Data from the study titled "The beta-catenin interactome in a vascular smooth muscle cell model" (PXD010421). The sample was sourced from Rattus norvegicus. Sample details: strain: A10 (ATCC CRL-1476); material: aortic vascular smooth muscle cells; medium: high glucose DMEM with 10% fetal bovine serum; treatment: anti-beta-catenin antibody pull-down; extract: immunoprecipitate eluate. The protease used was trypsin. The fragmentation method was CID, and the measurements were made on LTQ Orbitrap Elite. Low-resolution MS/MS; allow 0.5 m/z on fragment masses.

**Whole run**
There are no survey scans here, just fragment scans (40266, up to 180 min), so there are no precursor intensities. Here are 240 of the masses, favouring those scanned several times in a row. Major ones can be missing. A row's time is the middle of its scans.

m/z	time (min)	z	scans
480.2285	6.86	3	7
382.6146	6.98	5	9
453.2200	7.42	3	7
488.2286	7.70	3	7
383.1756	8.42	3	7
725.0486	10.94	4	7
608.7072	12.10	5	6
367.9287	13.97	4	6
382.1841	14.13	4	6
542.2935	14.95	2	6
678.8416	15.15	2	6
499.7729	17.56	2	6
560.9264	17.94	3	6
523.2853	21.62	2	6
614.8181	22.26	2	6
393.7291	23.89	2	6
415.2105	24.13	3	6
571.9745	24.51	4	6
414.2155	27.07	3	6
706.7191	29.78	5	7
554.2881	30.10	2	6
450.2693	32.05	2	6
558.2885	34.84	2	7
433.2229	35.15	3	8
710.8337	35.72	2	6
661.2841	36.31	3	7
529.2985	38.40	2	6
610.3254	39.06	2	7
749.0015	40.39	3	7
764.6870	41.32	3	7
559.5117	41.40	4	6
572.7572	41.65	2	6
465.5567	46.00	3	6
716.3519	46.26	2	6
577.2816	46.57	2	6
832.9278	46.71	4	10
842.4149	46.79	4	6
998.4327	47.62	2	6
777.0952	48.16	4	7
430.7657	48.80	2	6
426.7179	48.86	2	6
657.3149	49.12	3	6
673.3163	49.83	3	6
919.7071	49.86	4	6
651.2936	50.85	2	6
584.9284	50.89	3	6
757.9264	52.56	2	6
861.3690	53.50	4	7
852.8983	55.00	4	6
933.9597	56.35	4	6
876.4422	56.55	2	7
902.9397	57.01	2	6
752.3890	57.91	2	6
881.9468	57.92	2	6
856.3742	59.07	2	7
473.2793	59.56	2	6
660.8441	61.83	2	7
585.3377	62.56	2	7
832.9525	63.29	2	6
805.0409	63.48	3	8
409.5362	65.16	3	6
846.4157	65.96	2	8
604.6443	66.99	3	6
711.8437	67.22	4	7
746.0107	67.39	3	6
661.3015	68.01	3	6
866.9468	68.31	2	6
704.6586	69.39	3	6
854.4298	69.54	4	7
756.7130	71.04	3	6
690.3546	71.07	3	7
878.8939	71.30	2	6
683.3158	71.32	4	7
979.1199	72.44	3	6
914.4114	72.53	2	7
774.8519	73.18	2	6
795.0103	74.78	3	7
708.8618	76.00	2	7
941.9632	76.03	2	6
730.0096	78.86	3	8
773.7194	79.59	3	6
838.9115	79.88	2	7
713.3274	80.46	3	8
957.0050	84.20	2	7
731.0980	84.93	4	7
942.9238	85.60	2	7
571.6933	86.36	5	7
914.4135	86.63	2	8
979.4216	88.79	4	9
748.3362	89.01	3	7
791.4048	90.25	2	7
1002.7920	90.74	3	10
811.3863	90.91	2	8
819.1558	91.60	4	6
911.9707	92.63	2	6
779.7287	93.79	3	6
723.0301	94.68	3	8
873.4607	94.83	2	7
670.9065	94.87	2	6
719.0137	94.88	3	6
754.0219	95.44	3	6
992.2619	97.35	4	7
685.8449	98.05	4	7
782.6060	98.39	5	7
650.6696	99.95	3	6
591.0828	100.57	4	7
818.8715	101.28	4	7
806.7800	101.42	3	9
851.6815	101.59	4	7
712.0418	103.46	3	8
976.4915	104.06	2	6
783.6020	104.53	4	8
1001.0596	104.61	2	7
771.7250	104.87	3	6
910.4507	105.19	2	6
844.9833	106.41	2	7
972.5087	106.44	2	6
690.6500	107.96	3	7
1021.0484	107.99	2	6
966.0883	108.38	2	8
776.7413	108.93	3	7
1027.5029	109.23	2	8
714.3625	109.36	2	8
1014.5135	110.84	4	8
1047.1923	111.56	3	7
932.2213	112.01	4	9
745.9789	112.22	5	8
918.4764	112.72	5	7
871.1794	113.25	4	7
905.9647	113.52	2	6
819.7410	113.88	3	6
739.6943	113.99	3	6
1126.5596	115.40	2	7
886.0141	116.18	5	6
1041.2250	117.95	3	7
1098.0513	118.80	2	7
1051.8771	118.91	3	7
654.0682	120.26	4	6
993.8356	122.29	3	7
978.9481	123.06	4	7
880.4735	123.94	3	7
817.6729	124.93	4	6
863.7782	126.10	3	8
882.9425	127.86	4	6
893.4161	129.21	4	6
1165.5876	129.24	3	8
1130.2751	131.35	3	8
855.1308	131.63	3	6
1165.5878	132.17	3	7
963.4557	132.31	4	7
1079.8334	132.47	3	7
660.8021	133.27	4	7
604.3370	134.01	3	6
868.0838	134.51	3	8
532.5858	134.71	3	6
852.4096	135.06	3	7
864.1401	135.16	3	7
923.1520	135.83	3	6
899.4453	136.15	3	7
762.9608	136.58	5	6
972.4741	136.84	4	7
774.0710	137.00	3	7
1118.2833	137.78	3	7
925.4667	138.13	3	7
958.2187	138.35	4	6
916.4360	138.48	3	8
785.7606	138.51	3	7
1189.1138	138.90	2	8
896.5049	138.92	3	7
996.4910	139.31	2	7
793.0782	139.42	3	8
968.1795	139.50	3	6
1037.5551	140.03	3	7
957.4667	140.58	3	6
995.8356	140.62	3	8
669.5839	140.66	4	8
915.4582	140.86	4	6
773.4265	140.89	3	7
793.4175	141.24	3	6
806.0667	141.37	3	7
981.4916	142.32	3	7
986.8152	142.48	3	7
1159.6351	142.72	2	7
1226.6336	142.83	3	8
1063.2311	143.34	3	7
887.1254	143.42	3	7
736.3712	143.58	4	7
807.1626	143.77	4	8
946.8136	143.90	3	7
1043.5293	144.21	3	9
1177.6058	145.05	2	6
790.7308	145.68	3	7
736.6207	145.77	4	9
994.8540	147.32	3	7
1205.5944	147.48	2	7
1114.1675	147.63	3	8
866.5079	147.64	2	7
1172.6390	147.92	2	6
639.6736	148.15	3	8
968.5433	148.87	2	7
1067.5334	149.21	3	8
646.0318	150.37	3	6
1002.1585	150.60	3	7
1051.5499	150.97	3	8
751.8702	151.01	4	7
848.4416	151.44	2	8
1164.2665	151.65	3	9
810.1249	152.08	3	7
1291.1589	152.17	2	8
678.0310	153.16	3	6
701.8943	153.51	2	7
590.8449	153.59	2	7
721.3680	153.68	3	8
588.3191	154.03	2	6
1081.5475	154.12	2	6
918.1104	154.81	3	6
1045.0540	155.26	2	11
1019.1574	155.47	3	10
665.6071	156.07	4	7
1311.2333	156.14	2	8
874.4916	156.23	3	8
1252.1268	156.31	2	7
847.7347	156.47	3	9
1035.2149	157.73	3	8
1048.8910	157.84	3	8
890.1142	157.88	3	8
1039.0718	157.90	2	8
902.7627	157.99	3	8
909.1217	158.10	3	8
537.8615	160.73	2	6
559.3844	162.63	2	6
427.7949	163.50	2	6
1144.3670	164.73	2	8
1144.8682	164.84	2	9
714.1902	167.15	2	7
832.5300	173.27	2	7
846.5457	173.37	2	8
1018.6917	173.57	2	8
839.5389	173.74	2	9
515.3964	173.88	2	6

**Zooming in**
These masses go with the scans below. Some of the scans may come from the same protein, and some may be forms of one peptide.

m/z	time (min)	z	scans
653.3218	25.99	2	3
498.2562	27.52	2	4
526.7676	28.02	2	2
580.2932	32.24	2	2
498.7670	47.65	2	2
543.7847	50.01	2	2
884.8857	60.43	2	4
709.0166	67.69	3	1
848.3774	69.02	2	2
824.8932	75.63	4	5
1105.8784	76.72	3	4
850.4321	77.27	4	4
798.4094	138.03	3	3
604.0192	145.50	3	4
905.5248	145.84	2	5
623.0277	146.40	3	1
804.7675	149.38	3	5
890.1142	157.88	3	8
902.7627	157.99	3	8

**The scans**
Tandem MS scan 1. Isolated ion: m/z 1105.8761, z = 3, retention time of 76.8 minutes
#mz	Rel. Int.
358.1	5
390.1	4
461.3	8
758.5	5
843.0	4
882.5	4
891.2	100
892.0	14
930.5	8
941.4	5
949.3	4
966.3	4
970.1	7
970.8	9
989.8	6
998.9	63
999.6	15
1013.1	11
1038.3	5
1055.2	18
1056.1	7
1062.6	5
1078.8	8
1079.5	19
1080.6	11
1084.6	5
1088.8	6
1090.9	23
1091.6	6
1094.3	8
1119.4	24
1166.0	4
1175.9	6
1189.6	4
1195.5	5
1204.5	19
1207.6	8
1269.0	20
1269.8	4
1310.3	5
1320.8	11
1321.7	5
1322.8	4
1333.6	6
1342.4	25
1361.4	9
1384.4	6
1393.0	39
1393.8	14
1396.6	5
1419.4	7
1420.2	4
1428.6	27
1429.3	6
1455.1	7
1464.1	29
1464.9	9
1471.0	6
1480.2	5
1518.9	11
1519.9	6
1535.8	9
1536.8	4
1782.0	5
What each peak is: y17++ at 891.2, y20++ at 998.9, y28++ at 1393.0, y30++ at 1464.1, y29++ at 1428.6, y27++ at 1342.4, y23++ at 1119.4, y22++ at 1090.9, y26++ at 1269.0, b10 at 1079.5, y25++ at 1204.5, y21++ at 1055.2, b10 iso1 at 1080.6, y31-H2O++ or b16-NH3 at 1518.9, b13 at 1320.8, y31-H2O+++ at 1013.1, b16 at 1535.8, b12 at 1207.6, y9 at 930.5, b4 at 461.3, y19++ at 970.1, y29-H2O++ at 1419.4, y24++ at 1175.9, y18++ at 941.4, b10-NH3 at 1062.6, y3 at 358.1, b13 iso1 at 1321.7, b3 at 390.1, b9-NH3 at 949.3, b16 iso1 at 1536.8, b12-H2O at 1189.6
Proposed peptide: (cam)-FGQAATM(ox)EGIGAIGGTPPAFNRPAPGAEFAPNK (medium)

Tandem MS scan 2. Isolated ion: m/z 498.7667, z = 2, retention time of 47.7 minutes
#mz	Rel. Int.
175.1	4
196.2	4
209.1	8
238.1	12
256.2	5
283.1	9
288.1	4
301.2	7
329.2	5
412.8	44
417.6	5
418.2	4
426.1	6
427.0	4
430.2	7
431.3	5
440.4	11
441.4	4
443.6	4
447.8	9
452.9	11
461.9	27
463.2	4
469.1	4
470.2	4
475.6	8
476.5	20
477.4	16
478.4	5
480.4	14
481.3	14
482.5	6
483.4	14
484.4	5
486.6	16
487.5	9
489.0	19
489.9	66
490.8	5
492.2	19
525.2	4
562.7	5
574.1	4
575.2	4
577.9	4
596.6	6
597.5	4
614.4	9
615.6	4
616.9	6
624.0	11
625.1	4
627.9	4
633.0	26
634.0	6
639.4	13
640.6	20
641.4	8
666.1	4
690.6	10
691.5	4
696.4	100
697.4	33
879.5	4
What each peak is: y6 at 696.4, p-H2O++ at 489.9, y7++ at 412.8, y6 iso1 at 697.4, y4 at 492.2, y5 at 639.4, b2-H2O at 283.1, b2 at 301.2, y3-NH3 at 418.2, y1 at 175.1, y2 at 288.1
Proposed peptide: (cam)-DKGFGFIR (medium) or D(cam)KGFGFIR (very low)

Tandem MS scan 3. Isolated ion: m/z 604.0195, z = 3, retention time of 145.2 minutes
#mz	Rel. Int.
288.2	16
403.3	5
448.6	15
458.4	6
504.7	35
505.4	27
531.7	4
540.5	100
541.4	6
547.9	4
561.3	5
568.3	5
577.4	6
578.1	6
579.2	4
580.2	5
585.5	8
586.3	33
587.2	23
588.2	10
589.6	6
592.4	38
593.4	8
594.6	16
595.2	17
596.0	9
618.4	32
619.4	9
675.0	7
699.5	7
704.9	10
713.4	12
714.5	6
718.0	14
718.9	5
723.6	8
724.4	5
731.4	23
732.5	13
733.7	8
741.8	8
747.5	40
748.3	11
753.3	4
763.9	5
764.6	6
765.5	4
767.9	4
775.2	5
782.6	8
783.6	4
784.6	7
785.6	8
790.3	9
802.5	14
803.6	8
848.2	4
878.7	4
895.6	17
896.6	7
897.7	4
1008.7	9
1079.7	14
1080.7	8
What each peak is: b10++ at 540.5, b9++ at 504.7, y5 at 618.4, y6 at 731.4, b8 at 895.6, y2 at 288.2, b8++ at 448.6, b10 at 1079.7, y7 at 802.5, y6 iso1 at 732.5, y6-H2O at 713.4, b13++ at 704.9, y5 iso1 at 619.4, b9 at 1008.7, y14-H2O++ at 790.3, b10 iso1 at 1080.7, b7 at 782.6, y7 iso1 at 803.6, b8 iso1 at 896.6, y8++ at 458.4, b7-H2O at 764.6, y3 at 403.3, b7 iso1 at 783.6
Proposed peptide: VNINDIILIALNTDLR (high)

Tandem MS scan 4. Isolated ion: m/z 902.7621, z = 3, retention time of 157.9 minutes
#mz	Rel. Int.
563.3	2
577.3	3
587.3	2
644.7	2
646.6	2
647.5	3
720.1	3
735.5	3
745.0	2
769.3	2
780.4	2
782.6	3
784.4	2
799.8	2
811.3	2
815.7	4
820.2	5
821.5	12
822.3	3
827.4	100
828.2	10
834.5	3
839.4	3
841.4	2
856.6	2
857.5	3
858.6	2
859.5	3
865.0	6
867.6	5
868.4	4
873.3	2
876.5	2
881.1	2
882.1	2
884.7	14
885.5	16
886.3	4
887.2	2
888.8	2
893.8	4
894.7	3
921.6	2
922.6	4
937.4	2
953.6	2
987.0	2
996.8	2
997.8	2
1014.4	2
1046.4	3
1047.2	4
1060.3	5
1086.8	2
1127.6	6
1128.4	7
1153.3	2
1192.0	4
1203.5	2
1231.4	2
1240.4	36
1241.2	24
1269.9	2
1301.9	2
What each peak is: y21++ at 1240.4, b15-H2O++ at 884.7, y19++ at 1127.6, y6 at 735.5, y7 at 834.5
Proposed peptide: NLPQYVSNELLEEAFSVFGQVER, carrying a calcium ion in place of two protons (+37.947 Da) at an undetermined site (low)

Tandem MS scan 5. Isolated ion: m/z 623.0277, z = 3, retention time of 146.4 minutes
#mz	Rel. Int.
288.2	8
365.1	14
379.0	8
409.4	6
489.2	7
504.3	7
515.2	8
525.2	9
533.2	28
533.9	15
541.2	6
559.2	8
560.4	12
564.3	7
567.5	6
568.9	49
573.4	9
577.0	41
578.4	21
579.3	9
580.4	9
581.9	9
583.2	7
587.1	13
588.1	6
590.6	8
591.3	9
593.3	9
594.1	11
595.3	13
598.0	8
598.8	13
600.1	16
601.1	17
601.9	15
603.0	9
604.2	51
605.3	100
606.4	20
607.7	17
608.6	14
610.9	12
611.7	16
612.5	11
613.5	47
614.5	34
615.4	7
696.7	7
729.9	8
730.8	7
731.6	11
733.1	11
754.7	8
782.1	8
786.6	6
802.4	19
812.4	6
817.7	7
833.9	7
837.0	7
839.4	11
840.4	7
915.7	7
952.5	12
What each peak is: b10++ at 568.9, b5 at 613.5, y7 at 802.4, b5-H2O at 595.3, b8 at 952.5, y6 at 731.6, b13++ at 733.1, b7 at 839.4, y9++ at 515.2, y2 at 288.2, y4 at 504.3, y8 at 915.7, b7 iso1 at 840.4
Proposed peptide: (cam)-VNINDIILIALNTDLR (low)

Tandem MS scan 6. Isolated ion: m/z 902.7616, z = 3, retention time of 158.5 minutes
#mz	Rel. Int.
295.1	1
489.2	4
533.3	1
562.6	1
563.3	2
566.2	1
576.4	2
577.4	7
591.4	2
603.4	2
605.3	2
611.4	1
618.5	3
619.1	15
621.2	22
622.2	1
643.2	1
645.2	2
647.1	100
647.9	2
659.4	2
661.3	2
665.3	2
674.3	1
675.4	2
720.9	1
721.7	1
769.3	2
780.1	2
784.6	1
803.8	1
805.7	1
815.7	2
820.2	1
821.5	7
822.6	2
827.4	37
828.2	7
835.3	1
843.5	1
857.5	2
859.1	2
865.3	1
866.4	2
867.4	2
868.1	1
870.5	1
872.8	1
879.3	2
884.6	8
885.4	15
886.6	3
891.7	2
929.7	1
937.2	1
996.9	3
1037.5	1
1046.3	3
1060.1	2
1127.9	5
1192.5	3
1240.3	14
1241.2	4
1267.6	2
What each peak is: y21++ at 1240.3, b15-H2O++ at 884.6, y19++ at 1127.9, y18++ at 1046.3, b18++ at 1060.1
Proposed peptide: NLPQYVSNELLEEAFSVFGQVER and a calcium ion in place of two protons (+37.947 Da), position not fixed by the fragments (low)

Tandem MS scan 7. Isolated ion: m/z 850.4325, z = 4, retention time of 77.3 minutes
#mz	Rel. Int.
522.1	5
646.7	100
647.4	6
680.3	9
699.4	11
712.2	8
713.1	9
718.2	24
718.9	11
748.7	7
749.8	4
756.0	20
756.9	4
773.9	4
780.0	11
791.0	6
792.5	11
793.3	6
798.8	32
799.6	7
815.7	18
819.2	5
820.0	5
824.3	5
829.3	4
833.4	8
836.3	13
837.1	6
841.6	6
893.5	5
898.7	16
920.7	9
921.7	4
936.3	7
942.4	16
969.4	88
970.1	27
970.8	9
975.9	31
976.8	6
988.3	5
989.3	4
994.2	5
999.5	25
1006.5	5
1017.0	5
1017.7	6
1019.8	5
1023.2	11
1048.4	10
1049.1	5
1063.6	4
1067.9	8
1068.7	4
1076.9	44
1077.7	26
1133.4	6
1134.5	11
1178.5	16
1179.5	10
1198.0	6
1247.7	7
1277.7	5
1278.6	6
What each peak is: y18+++ at 646.7, y18++ at 969.4, y21++ at 1076.9, y24+++ at 798.8, y29+++ at 975.9, y30+++ at 999.5, y21+++ at 718.2, y22+++ at 756.0, b8 or y25+++ at 836.3, b12 at 1134.5, y20+++ at 699.4, y31+++ at 1023.2, y20++ at 1048.4, y17++ at 920.7, y19+++ at 680.3, b13 at 1247.7, y22++ at 1133.4, y19++ at 1019.8, b9 at 893.5, b10 at 1006.5, b11 at 1063.6
Proposed peptide: FGQAATMEGIGAIGGTPPAFNRPAPGAEFAPNKR (fairly high)

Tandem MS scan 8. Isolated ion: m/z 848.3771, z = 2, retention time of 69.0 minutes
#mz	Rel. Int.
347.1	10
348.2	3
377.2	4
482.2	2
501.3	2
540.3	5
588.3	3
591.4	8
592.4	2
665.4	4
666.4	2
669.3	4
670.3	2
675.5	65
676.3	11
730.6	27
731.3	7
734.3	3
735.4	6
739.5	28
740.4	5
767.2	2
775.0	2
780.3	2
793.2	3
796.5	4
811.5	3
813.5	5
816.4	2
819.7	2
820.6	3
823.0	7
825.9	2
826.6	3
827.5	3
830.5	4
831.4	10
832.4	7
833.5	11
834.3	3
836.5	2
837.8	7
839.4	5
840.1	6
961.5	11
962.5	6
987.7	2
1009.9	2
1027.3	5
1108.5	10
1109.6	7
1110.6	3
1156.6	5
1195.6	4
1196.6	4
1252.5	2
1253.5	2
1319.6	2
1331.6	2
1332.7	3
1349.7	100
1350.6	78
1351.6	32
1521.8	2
What each peak is: y11 at 1349.7, y11 iso1 at 1350.6, y11++ at 675.5, y12++ at 739.5, y12-H2O++ at 730.6, y7 at 961.5, b3 at 347.1, y8 at 1108.5, y8 iso1 at 1109.6, y6 at 832.4, b7 at 735.4, y7 iso1 at 962.5, y4 at 540.3, p-H2O++ at 839.4, b10 at 1156.6, y5 at 669.3, y3 at 377.2, y9 at 1195.6, b6 at 588.3, b11 at 1319.6, y13++ at 775.0, a8 at 836.5, y11-H2O at 1331.6, b13 at 1521.8, b5 at 501.3, y5 iso1 at 670.3
Proposed peptide: FAQPGSFEYEYAMR (high)

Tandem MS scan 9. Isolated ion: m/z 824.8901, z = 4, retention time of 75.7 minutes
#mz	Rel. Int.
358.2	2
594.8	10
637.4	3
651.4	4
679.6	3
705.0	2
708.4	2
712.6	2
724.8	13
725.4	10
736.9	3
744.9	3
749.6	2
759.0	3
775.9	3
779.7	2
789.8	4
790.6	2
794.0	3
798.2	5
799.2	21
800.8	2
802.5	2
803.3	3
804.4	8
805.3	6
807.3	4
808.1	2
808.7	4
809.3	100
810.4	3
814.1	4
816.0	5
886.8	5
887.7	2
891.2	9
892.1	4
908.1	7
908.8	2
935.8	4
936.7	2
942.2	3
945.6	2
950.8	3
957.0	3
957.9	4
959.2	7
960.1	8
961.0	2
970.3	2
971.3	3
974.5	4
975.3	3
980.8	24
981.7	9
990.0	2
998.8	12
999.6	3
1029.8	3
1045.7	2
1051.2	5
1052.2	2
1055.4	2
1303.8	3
What each peak is: y20++ at 998.8, b12++ or y17+++ at 594.8, y17++ at 891.2, y3 at 358.2
Proposed peptide: FGQAATM(ox)EGIGAIGGTPPAFNRPAPGAEFAPNK and a calcium ion in place of two protons (+37.947 Da), position not fixed by the fragments (low)

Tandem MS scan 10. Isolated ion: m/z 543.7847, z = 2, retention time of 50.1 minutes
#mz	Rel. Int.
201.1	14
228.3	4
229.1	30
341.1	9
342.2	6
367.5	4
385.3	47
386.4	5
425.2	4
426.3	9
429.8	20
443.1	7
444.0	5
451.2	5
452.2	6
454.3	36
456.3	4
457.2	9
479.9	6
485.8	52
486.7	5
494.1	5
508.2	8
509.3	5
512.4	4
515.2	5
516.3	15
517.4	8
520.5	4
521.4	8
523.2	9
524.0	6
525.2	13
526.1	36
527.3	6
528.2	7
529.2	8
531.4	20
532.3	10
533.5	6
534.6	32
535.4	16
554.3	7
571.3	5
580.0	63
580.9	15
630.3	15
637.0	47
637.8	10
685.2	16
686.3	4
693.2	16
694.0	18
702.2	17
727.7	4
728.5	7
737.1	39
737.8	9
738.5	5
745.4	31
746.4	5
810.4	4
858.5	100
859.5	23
What each peak is: y7 at 858.5, y3 at 385.3, p-H2O++ at 534.6, y6 at 745.4, b2 at 229.1, y7 iso1 at 859.5, y7++ at 429.8, b6 at 702.2, b6-NH3 at 685.2, y4 at 516.3, y5 at 630.3, a2 at 201.1, b4 at 457.2, b5-NH3 at 554.3, b3 at 342.2, y6 iso1 at 746.4, y3 iso1 at 386.4, b5 at 571.3, b6-NH3 iso1 at 686.3
Proposed peptide: VELDNMPLR (high)

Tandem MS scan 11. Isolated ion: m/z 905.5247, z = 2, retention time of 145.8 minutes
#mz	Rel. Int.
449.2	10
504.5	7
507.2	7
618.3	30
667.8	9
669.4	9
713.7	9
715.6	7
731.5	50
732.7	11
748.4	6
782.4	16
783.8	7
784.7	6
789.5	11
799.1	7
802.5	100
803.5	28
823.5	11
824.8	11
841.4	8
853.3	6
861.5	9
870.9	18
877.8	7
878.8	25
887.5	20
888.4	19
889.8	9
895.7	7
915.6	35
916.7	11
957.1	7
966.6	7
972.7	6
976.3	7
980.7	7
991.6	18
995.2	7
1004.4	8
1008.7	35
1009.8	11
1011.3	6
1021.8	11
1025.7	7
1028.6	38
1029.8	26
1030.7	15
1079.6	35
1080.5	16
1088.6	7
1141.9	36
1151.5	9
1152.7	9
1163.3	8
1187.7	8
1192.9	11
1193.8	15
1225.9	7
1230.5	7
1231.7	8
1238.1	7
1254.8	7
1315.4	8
The same neutral mass as scan 3, at another charge. The peaks in common include scan 3's b7, b8, b9, b10, y5, y6 and y7.
What each peak is: y7 at 802.5, y6 at 731.5, y9 at 1028.6, y10 at 1141.9, b10 at 1079.6, y8 at 915.6, b9 at 1008.7, y5 at 618.3, y7 iso1 at 803.5, y9 iso1 at 1029.8, b9-NH3 at 991.6, b10 iso1 at 1080.5, b7 at 782.4, b9 iso1 at 1009.8, b11 at 1192.9, y6 iso1 at 732.7, y8 iso1 at 916.7, b6 at 669.4, b8 at 895.7, y11 at 1254.8, a9 at 980.7, y14++ at 799.1, y4 at 504.5
Proposed peptide: VNINDIILIALNTDLR (high)

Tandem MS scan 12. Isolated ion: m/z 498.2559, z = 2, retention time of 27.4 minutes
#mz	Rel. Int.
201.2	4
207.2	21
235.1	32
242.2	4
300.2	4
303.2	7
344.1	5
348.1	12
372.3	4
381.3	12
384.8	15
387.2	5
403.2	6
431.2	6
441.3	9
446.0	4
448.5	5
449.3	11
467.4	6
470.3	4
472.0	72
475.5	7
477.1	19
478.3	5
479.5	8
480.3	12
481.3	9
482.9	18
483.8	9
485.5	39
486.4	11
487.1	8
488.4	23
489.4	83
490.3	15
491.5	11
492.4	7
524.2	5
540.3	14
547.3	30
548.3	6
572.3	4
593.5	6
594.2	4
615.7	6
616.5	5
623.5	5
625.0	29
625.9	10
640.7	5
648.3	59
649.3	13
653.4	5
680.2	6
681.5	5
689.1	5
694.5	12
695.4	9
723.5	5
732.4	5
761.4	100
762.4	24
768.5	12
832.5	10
What each peak is: y7 at 761.4, p-H2O++ at 489.4, y6 at 648.3, b2 at 235.1, y5 at 547.3, y7 iso1 at 762.4, a2 at 207.2, y6 iso1 at 649.3, y7++ at 381.3, b3 at 348.1, b4 at 449.3, y8 at 832.5, b4-H2O at 431.2, y5 iso1 at 548.3, b7-H2O at 732.4
Proposed peptide: YALTGDEVK (high)

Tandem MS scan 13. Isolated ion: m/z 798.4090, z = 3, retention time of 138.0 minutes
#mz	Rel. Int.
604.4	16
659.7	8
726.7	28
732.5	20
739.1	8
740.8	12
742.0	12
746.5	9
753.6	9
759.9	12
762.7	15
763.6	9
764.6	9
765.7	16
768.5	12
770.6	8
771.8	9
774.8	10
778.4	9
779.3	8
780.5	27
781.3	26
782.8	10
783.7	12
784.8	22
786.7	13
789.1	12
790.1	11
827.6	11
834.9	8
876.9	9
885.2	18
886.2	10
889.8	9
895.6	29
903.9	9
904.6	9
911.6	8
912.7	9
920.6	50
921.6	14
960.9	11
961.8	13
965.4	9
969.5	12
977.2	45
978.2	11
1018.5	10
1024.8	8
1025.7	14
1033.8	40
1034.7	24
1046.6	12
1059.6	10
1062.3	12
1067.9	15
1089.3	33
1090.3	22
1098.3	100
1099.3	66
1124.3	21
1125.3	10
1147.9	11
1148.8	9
What each peak is: y19++ at 1098.3, y16++ at 920.6, y17++ at 977.2, y18++ at 1033.8, y19-H2O++ at 1089.3, b16++ at 895.6, b20++ at 1124.3, y15++ at 885.2, y5 at 604.4, y14++ at 827.6, y20++ at 1147.9, b19++ at 1059.6, y16-H2O++ at 911.6
Proposed peptide: VVELLADIVQNISLEDSQIEK with a calcium ion in place of two protons (+37.947 Da) (unlocalised) (fairly high)

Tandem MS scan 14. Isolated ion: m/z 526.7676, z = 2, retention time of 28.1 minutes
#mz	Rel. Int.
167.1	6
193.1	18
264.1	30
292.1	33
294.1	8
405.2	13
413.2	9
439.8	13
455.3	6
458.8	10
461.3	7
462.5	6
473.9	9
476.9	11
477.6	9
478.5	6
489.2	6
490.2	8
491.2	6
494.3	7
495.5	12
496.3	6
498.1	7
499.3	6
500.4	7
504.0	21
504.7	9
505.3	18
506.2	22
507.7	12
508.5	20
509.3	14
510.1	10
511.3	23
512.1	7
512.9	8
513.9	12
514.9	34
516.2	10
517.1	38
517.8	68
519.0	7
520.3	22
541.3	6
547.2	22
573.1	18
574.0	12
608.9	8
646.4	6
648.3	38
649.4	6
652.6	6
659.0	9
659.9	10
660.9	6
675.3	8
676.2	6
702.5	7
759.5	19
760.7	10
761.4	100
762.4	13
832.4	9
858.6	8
Against scan 12, the neutral mass is about 57.02 Da heavier. Recurring here: that scan's y5, y6, y7 and y8. Moved by the same mass: that scan's b2 to 292.1, b3 to 405.2, b4 to 506.2.
What each peak is: y7 at 761.4, p-H2O++ at 517.8, y6 at 648.3, b2 at 292.1, a2 at 264.1, b4 at 506.2, y5 at 547.2, a1 at 193.1, b3 at 405.2, y7 iso1 at 762.4, y8 at 832.4, y4 at 490.2, y6 iso1 at 649.4
Proposed peptide: (cam)-YALTGDEVK (fairly high)

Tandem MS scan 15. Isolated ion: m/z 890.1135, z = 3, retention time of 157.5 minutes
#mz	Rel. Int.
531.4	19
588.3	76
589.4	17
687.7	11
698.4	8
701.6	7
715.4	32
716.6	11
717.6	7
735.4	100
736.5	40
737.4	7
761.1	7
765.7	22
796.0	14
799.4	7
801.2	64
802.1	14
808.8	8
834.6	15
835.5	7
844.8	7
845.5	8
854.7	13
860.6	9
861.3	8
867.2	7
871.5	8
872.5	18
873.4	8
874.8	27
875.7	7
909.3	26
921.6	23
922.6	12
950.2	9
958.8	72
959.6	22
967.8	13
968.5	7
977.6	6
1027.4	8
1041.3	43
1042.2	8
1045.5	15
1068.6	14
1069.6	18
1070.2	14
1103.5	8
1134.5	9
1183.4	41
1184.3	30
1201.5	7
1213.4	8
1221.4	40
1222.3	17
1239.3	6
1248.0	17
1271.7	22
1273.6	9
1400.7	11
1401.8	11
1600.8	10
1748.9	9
What each peak is: y6 at 735.4, y5 at 588.3, b17-H2O++ at 958.8, b14++ at 801.2, b18++ at 1041.3, b21++ at 1183.4, y6 iso1 at 736.5, y21++ at 1221.4, b6 at 715.4, b15++ at 874.8, y8 at 921.6, b13++ at 765.7, b11 at 1271.7, y4 at 531.4, b19++ at 1069.6, y5 iso1 at 589.4, b22++ at 1248.0, b9 at 1045.5, y7 at 834.6, y9 at 1068.6, b17++ at 967.8, y8 iso1 at 922.6, b12 iso1 at 1401.8, b12 at 1400.7, b14 at 1600.8, y18++ at 1027.4, b6-NH3 at 698.4, y17-H2O++ at 968.5, y7 iso1 at 835.5, y17++ at 977.6
Proposed peptide: NLPQYVSNELLEEAFSVFGQVER (high)

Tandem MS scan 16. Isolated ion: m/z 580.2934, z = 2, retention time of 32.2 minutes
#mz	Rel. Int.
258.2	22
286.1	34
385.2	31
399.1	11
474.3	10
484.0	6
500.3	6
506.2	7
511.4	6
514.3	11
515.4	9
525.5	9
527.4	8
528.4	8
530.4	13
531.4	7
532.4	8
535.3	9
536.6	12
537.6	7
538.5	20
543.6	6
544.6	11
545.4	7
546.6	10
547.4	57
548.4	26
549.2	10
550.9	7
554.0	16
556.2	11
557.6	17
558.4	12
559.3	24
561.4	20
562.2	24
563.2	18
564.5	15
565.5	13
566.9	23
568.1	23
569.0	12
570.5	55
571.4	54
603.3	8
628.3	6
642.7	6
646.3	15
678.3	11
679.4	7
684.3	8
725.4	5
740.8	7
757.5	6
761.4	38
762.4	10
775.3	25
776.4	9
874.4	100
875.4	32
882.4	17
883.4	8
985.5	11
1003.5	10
What each peak is: y7 at 874.4, y6 at 761.4, b2 at 286.1, y7 iso1 at 875.4, y3 at 385.2, b6 at 775.3, a2 at 258.2, y5 at 646.3, b4 at 514.3, b3 at 399.1, b8 at 985.5, y6 iso1 at 762.4, y8 at 1003.5, b6 iso1 at 776.4, y4 at 532.4, b6-H2O at 757.5, b5 at 628.3
Proposed peptide: (cam)-VELDNM(ox)PLR (medium)

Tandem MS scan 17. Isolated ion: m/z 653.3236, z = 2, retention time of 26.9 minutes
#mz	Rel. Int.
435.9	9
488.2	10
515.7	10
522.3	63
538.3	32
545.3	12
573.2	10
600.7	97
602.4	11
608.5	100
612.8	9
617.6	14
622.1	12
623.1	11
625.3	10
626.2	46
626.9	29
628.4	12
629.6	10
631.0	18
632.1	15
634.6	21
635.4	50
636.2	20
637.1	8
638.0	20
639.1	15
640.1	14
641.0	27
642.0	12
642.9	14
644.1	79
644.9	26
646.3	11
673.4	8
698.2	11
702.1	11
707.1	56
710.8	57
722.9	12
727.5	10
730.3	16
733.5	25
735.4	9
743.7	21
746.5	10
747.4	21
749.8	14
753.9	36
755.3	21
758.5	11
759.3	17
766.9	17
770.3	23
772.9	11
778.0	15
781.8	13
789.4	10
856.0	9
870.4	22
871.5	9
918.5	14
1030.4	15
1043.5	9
What each peak is: p-H2O++ at 644.1, y7 at 733.5, y8 at 870.4, y9 at 1030.4, a4 at 545.3, y6 at 646.3, b4 at 573.2, y4 at 488.2, y8 iso1 at 871.5
Proposed peptide: (cam)-FAC(cam)HSASLTVR (very low)

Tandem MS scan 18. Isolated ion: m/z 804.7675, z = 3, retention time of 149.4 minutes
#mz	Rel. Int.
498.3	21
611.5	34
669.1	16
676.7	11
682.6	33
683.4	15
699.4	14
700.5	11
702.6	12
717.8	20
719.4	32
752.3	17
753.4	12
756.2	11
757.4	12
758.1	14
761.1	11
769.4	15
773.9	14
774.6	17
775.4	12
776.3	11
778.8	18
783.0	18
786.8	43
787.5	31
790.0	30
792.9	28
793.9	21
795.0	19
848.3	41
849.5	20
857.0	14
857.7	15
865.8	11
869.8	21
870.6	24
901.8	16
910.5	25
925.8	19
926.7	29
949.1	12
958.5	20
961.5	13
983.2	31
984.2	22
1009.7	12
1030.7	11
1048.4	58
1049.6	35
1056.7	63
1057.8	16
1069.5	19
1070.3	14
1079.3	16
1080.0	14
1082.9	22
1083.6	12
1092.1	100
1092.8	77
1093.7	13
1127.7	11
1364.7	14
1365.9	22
What each peak is: y9 at 1048.4, y7 at 848.3, y9 iso1 at 1049.6, b5 at 611.5, b6 at 682.6, y6 at 719.4, b8 at 910.5, b4 at 498.3, y17++ at 958.5, b14++ at 783.0, y13++ at 752.3, y16++ at 901.8, y19++ at 1079.3, b6 iso1 at 683.4, b12 at 1364.7, y8 at 961.5, b9 at 1009.7, y12++ at 702.6, y15++ at 865.8
Proposed peptide: (cam)-VVELLADIVQNISLEDSQIEK (medium)

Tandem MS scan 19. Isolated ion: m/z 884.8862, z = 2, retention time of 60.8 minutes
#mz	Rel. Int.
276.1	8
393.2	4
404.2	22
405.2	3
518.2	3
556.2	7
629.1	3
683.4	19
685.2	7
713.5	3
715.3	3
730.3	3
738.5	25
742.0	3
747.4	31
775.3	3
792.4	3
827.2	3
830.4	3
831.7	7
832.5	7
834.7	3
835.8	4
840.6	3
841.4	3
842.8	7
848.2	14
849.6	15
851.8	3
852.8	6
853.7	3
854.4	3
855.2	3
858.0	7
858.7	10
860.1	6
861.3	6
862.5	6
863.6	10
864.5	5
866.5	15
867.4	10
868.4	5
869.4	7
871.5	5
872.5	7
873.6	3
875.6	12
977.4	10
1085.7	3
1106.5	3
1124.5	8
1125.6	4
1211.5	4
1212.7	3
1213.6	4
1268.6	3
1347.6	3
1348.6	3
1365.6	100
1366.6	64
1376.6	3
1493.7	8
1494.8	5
What each peak is: y11 at 1365.6, y11 iso1 at 1366.6, y12++ at 747.4, y12-H2O++ at 738.5, b3 at 404.2, y11++ at 683.4, y6 at 848.2, p-H2O++ at 875.6, y7 at 977.4, y8 at 1124.5, b2 at 276.1, y12 at 1493.7, y4 at 556.2, y5 at 685.2, y12 iso1 at 1494.8, y9 at 1211.5, y3 at 393.2, y8 iso1 at 1125.6, b10 at 1213.6, b7-NH3 at 775.3, y10 at 1268.6, y8-H2O at 1106.5, b11 at 1376.6, y11-H2O at 1347.6, y6-H2O at 830.4, y9 iso1 at 1212.7, b3 iso1 at 405.2, b7 at 792.4
Proposed peptide: (cam)-FAQPGSFEYEYAM(ox)R (medium)

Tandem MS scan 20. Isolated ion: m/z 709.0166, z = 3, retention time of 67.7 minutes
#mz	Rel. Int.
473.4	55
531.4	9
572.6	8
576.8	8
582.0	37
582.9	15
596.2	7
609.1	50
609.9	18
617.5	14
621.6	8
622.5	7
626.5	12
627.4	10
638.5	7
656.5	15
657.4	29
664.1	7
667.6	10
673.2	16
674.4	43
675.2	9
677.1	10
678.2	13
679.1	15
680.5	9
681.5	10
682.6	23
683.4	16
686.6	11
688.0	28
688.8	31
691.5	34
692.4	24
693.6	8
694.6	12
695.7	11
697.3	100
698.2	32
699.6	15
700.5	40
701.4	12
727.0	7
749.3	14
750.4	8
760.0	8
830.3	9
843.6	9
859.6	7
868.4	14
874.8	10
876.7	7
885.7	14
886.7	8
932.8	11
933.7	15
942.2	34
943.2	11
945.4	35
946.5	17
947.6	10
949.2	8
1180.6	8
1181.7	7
What each peak is: y8++ at 473.4, b11-H2O++ at 582.0, y8 at 945.4, y17++ at 942.2, b13++ at 688.8, y8 iso1 at 946.5, y6 at 749.3, y16++ at 885.7, b10-H2O++ at 531.4, b11 at 1180.6, y6 iso1 at 750.4, b14-H2O++ at 760.0, b11 iso1 at 1181.7
Proposed peptide: (cam)-NALISHLDGTTPVC(cam)EDIGR (very low)

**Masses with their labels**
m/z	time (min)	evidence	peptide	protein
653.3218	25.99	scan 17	(cam)-FAC(cam)HSASLTVR (only a guess)	Nono, if the peptide is right
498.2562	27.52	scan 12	YALTGDEVK	Rps4x
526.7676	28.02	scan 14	(cam)-YALTGDEVK	Rps4x
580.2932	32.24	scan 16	(cam)-VELDNM(ox)PLR (uncertain)	Nono, if the peptide is right
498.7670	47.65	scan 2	(cam)-DKGFGFIR (uncertain)	Nono, if the peptide is right
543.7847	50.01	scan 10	VELDNMPLR	Nono
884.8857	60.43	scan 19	(cam)-FAQPGSFEYEYAM(ox)R (uncertain)	Nono, if the peptide is right
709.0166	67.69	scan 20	(cam)-NALISHLDGTTPVC(cam)EDIGR (only a guess)	Uqcrc1, if the peptide is right
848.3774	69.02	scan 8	FAQPGSFEYEYAMR	Nono
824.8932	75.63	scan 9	FGQAATM(ox)EGIGAIGGTPPAFNRPAPGAEFAPNK and a calcium ion in place of two protons (+37.947 Da), position not fixed by the fragments (only a guess)	Nono, if the peptide is right
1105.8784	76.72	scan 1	(cam)-FGQAATM(ox)EGIGAIGGTPPAFNRPAPGAEFAPNK (uncertain)	Nono, if the peptide is right
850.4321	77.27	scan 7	FGQAATMEGIGAIGGTPPAFNRPAPGAEFAPNKR	Nono
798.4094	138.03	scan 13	VVELLADIVQNISLEDSQIEK with a calcium ion in place of two protons (+37.947 Da); the site is not settled	Uqcrc1
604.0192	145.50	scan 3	VNINDIILIALNTDLR	Tdrd3
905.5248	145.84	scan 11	VNINDIILIALNTDLR	Tdrd3
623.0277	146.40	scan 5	(cam)-VNINDIILIALNTDLR (only a guess)	Tdrd3, if the peptide is right
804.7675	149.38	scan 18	(cam)-VVELLADIVQNISLEDSQIEK (uncertain)	Uqcrc1, if the peptide is right
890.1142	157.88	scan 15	NLPQYVSNELLEEAFSVFGQVER	Nono
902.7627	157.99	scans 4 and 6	NLPQYVSNELLEEAFSVFGQVER with a calcium ion in place of two protons (+37.947 Da); the site is not settled (only a guess)	Nono, if the peptide is right

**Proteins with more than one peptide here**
- Scans 7, 8, 10 and 15: 4 peptides of Non-POU domain-containing octamer-binding protein (Nono, Q5FVM4). These scans cover residues 132-140, 159-181, 262-275 and 440-473 of its 476 residues. Scans 1, 2, 4, 6, 9, 16, 17 and 19 may belong here too.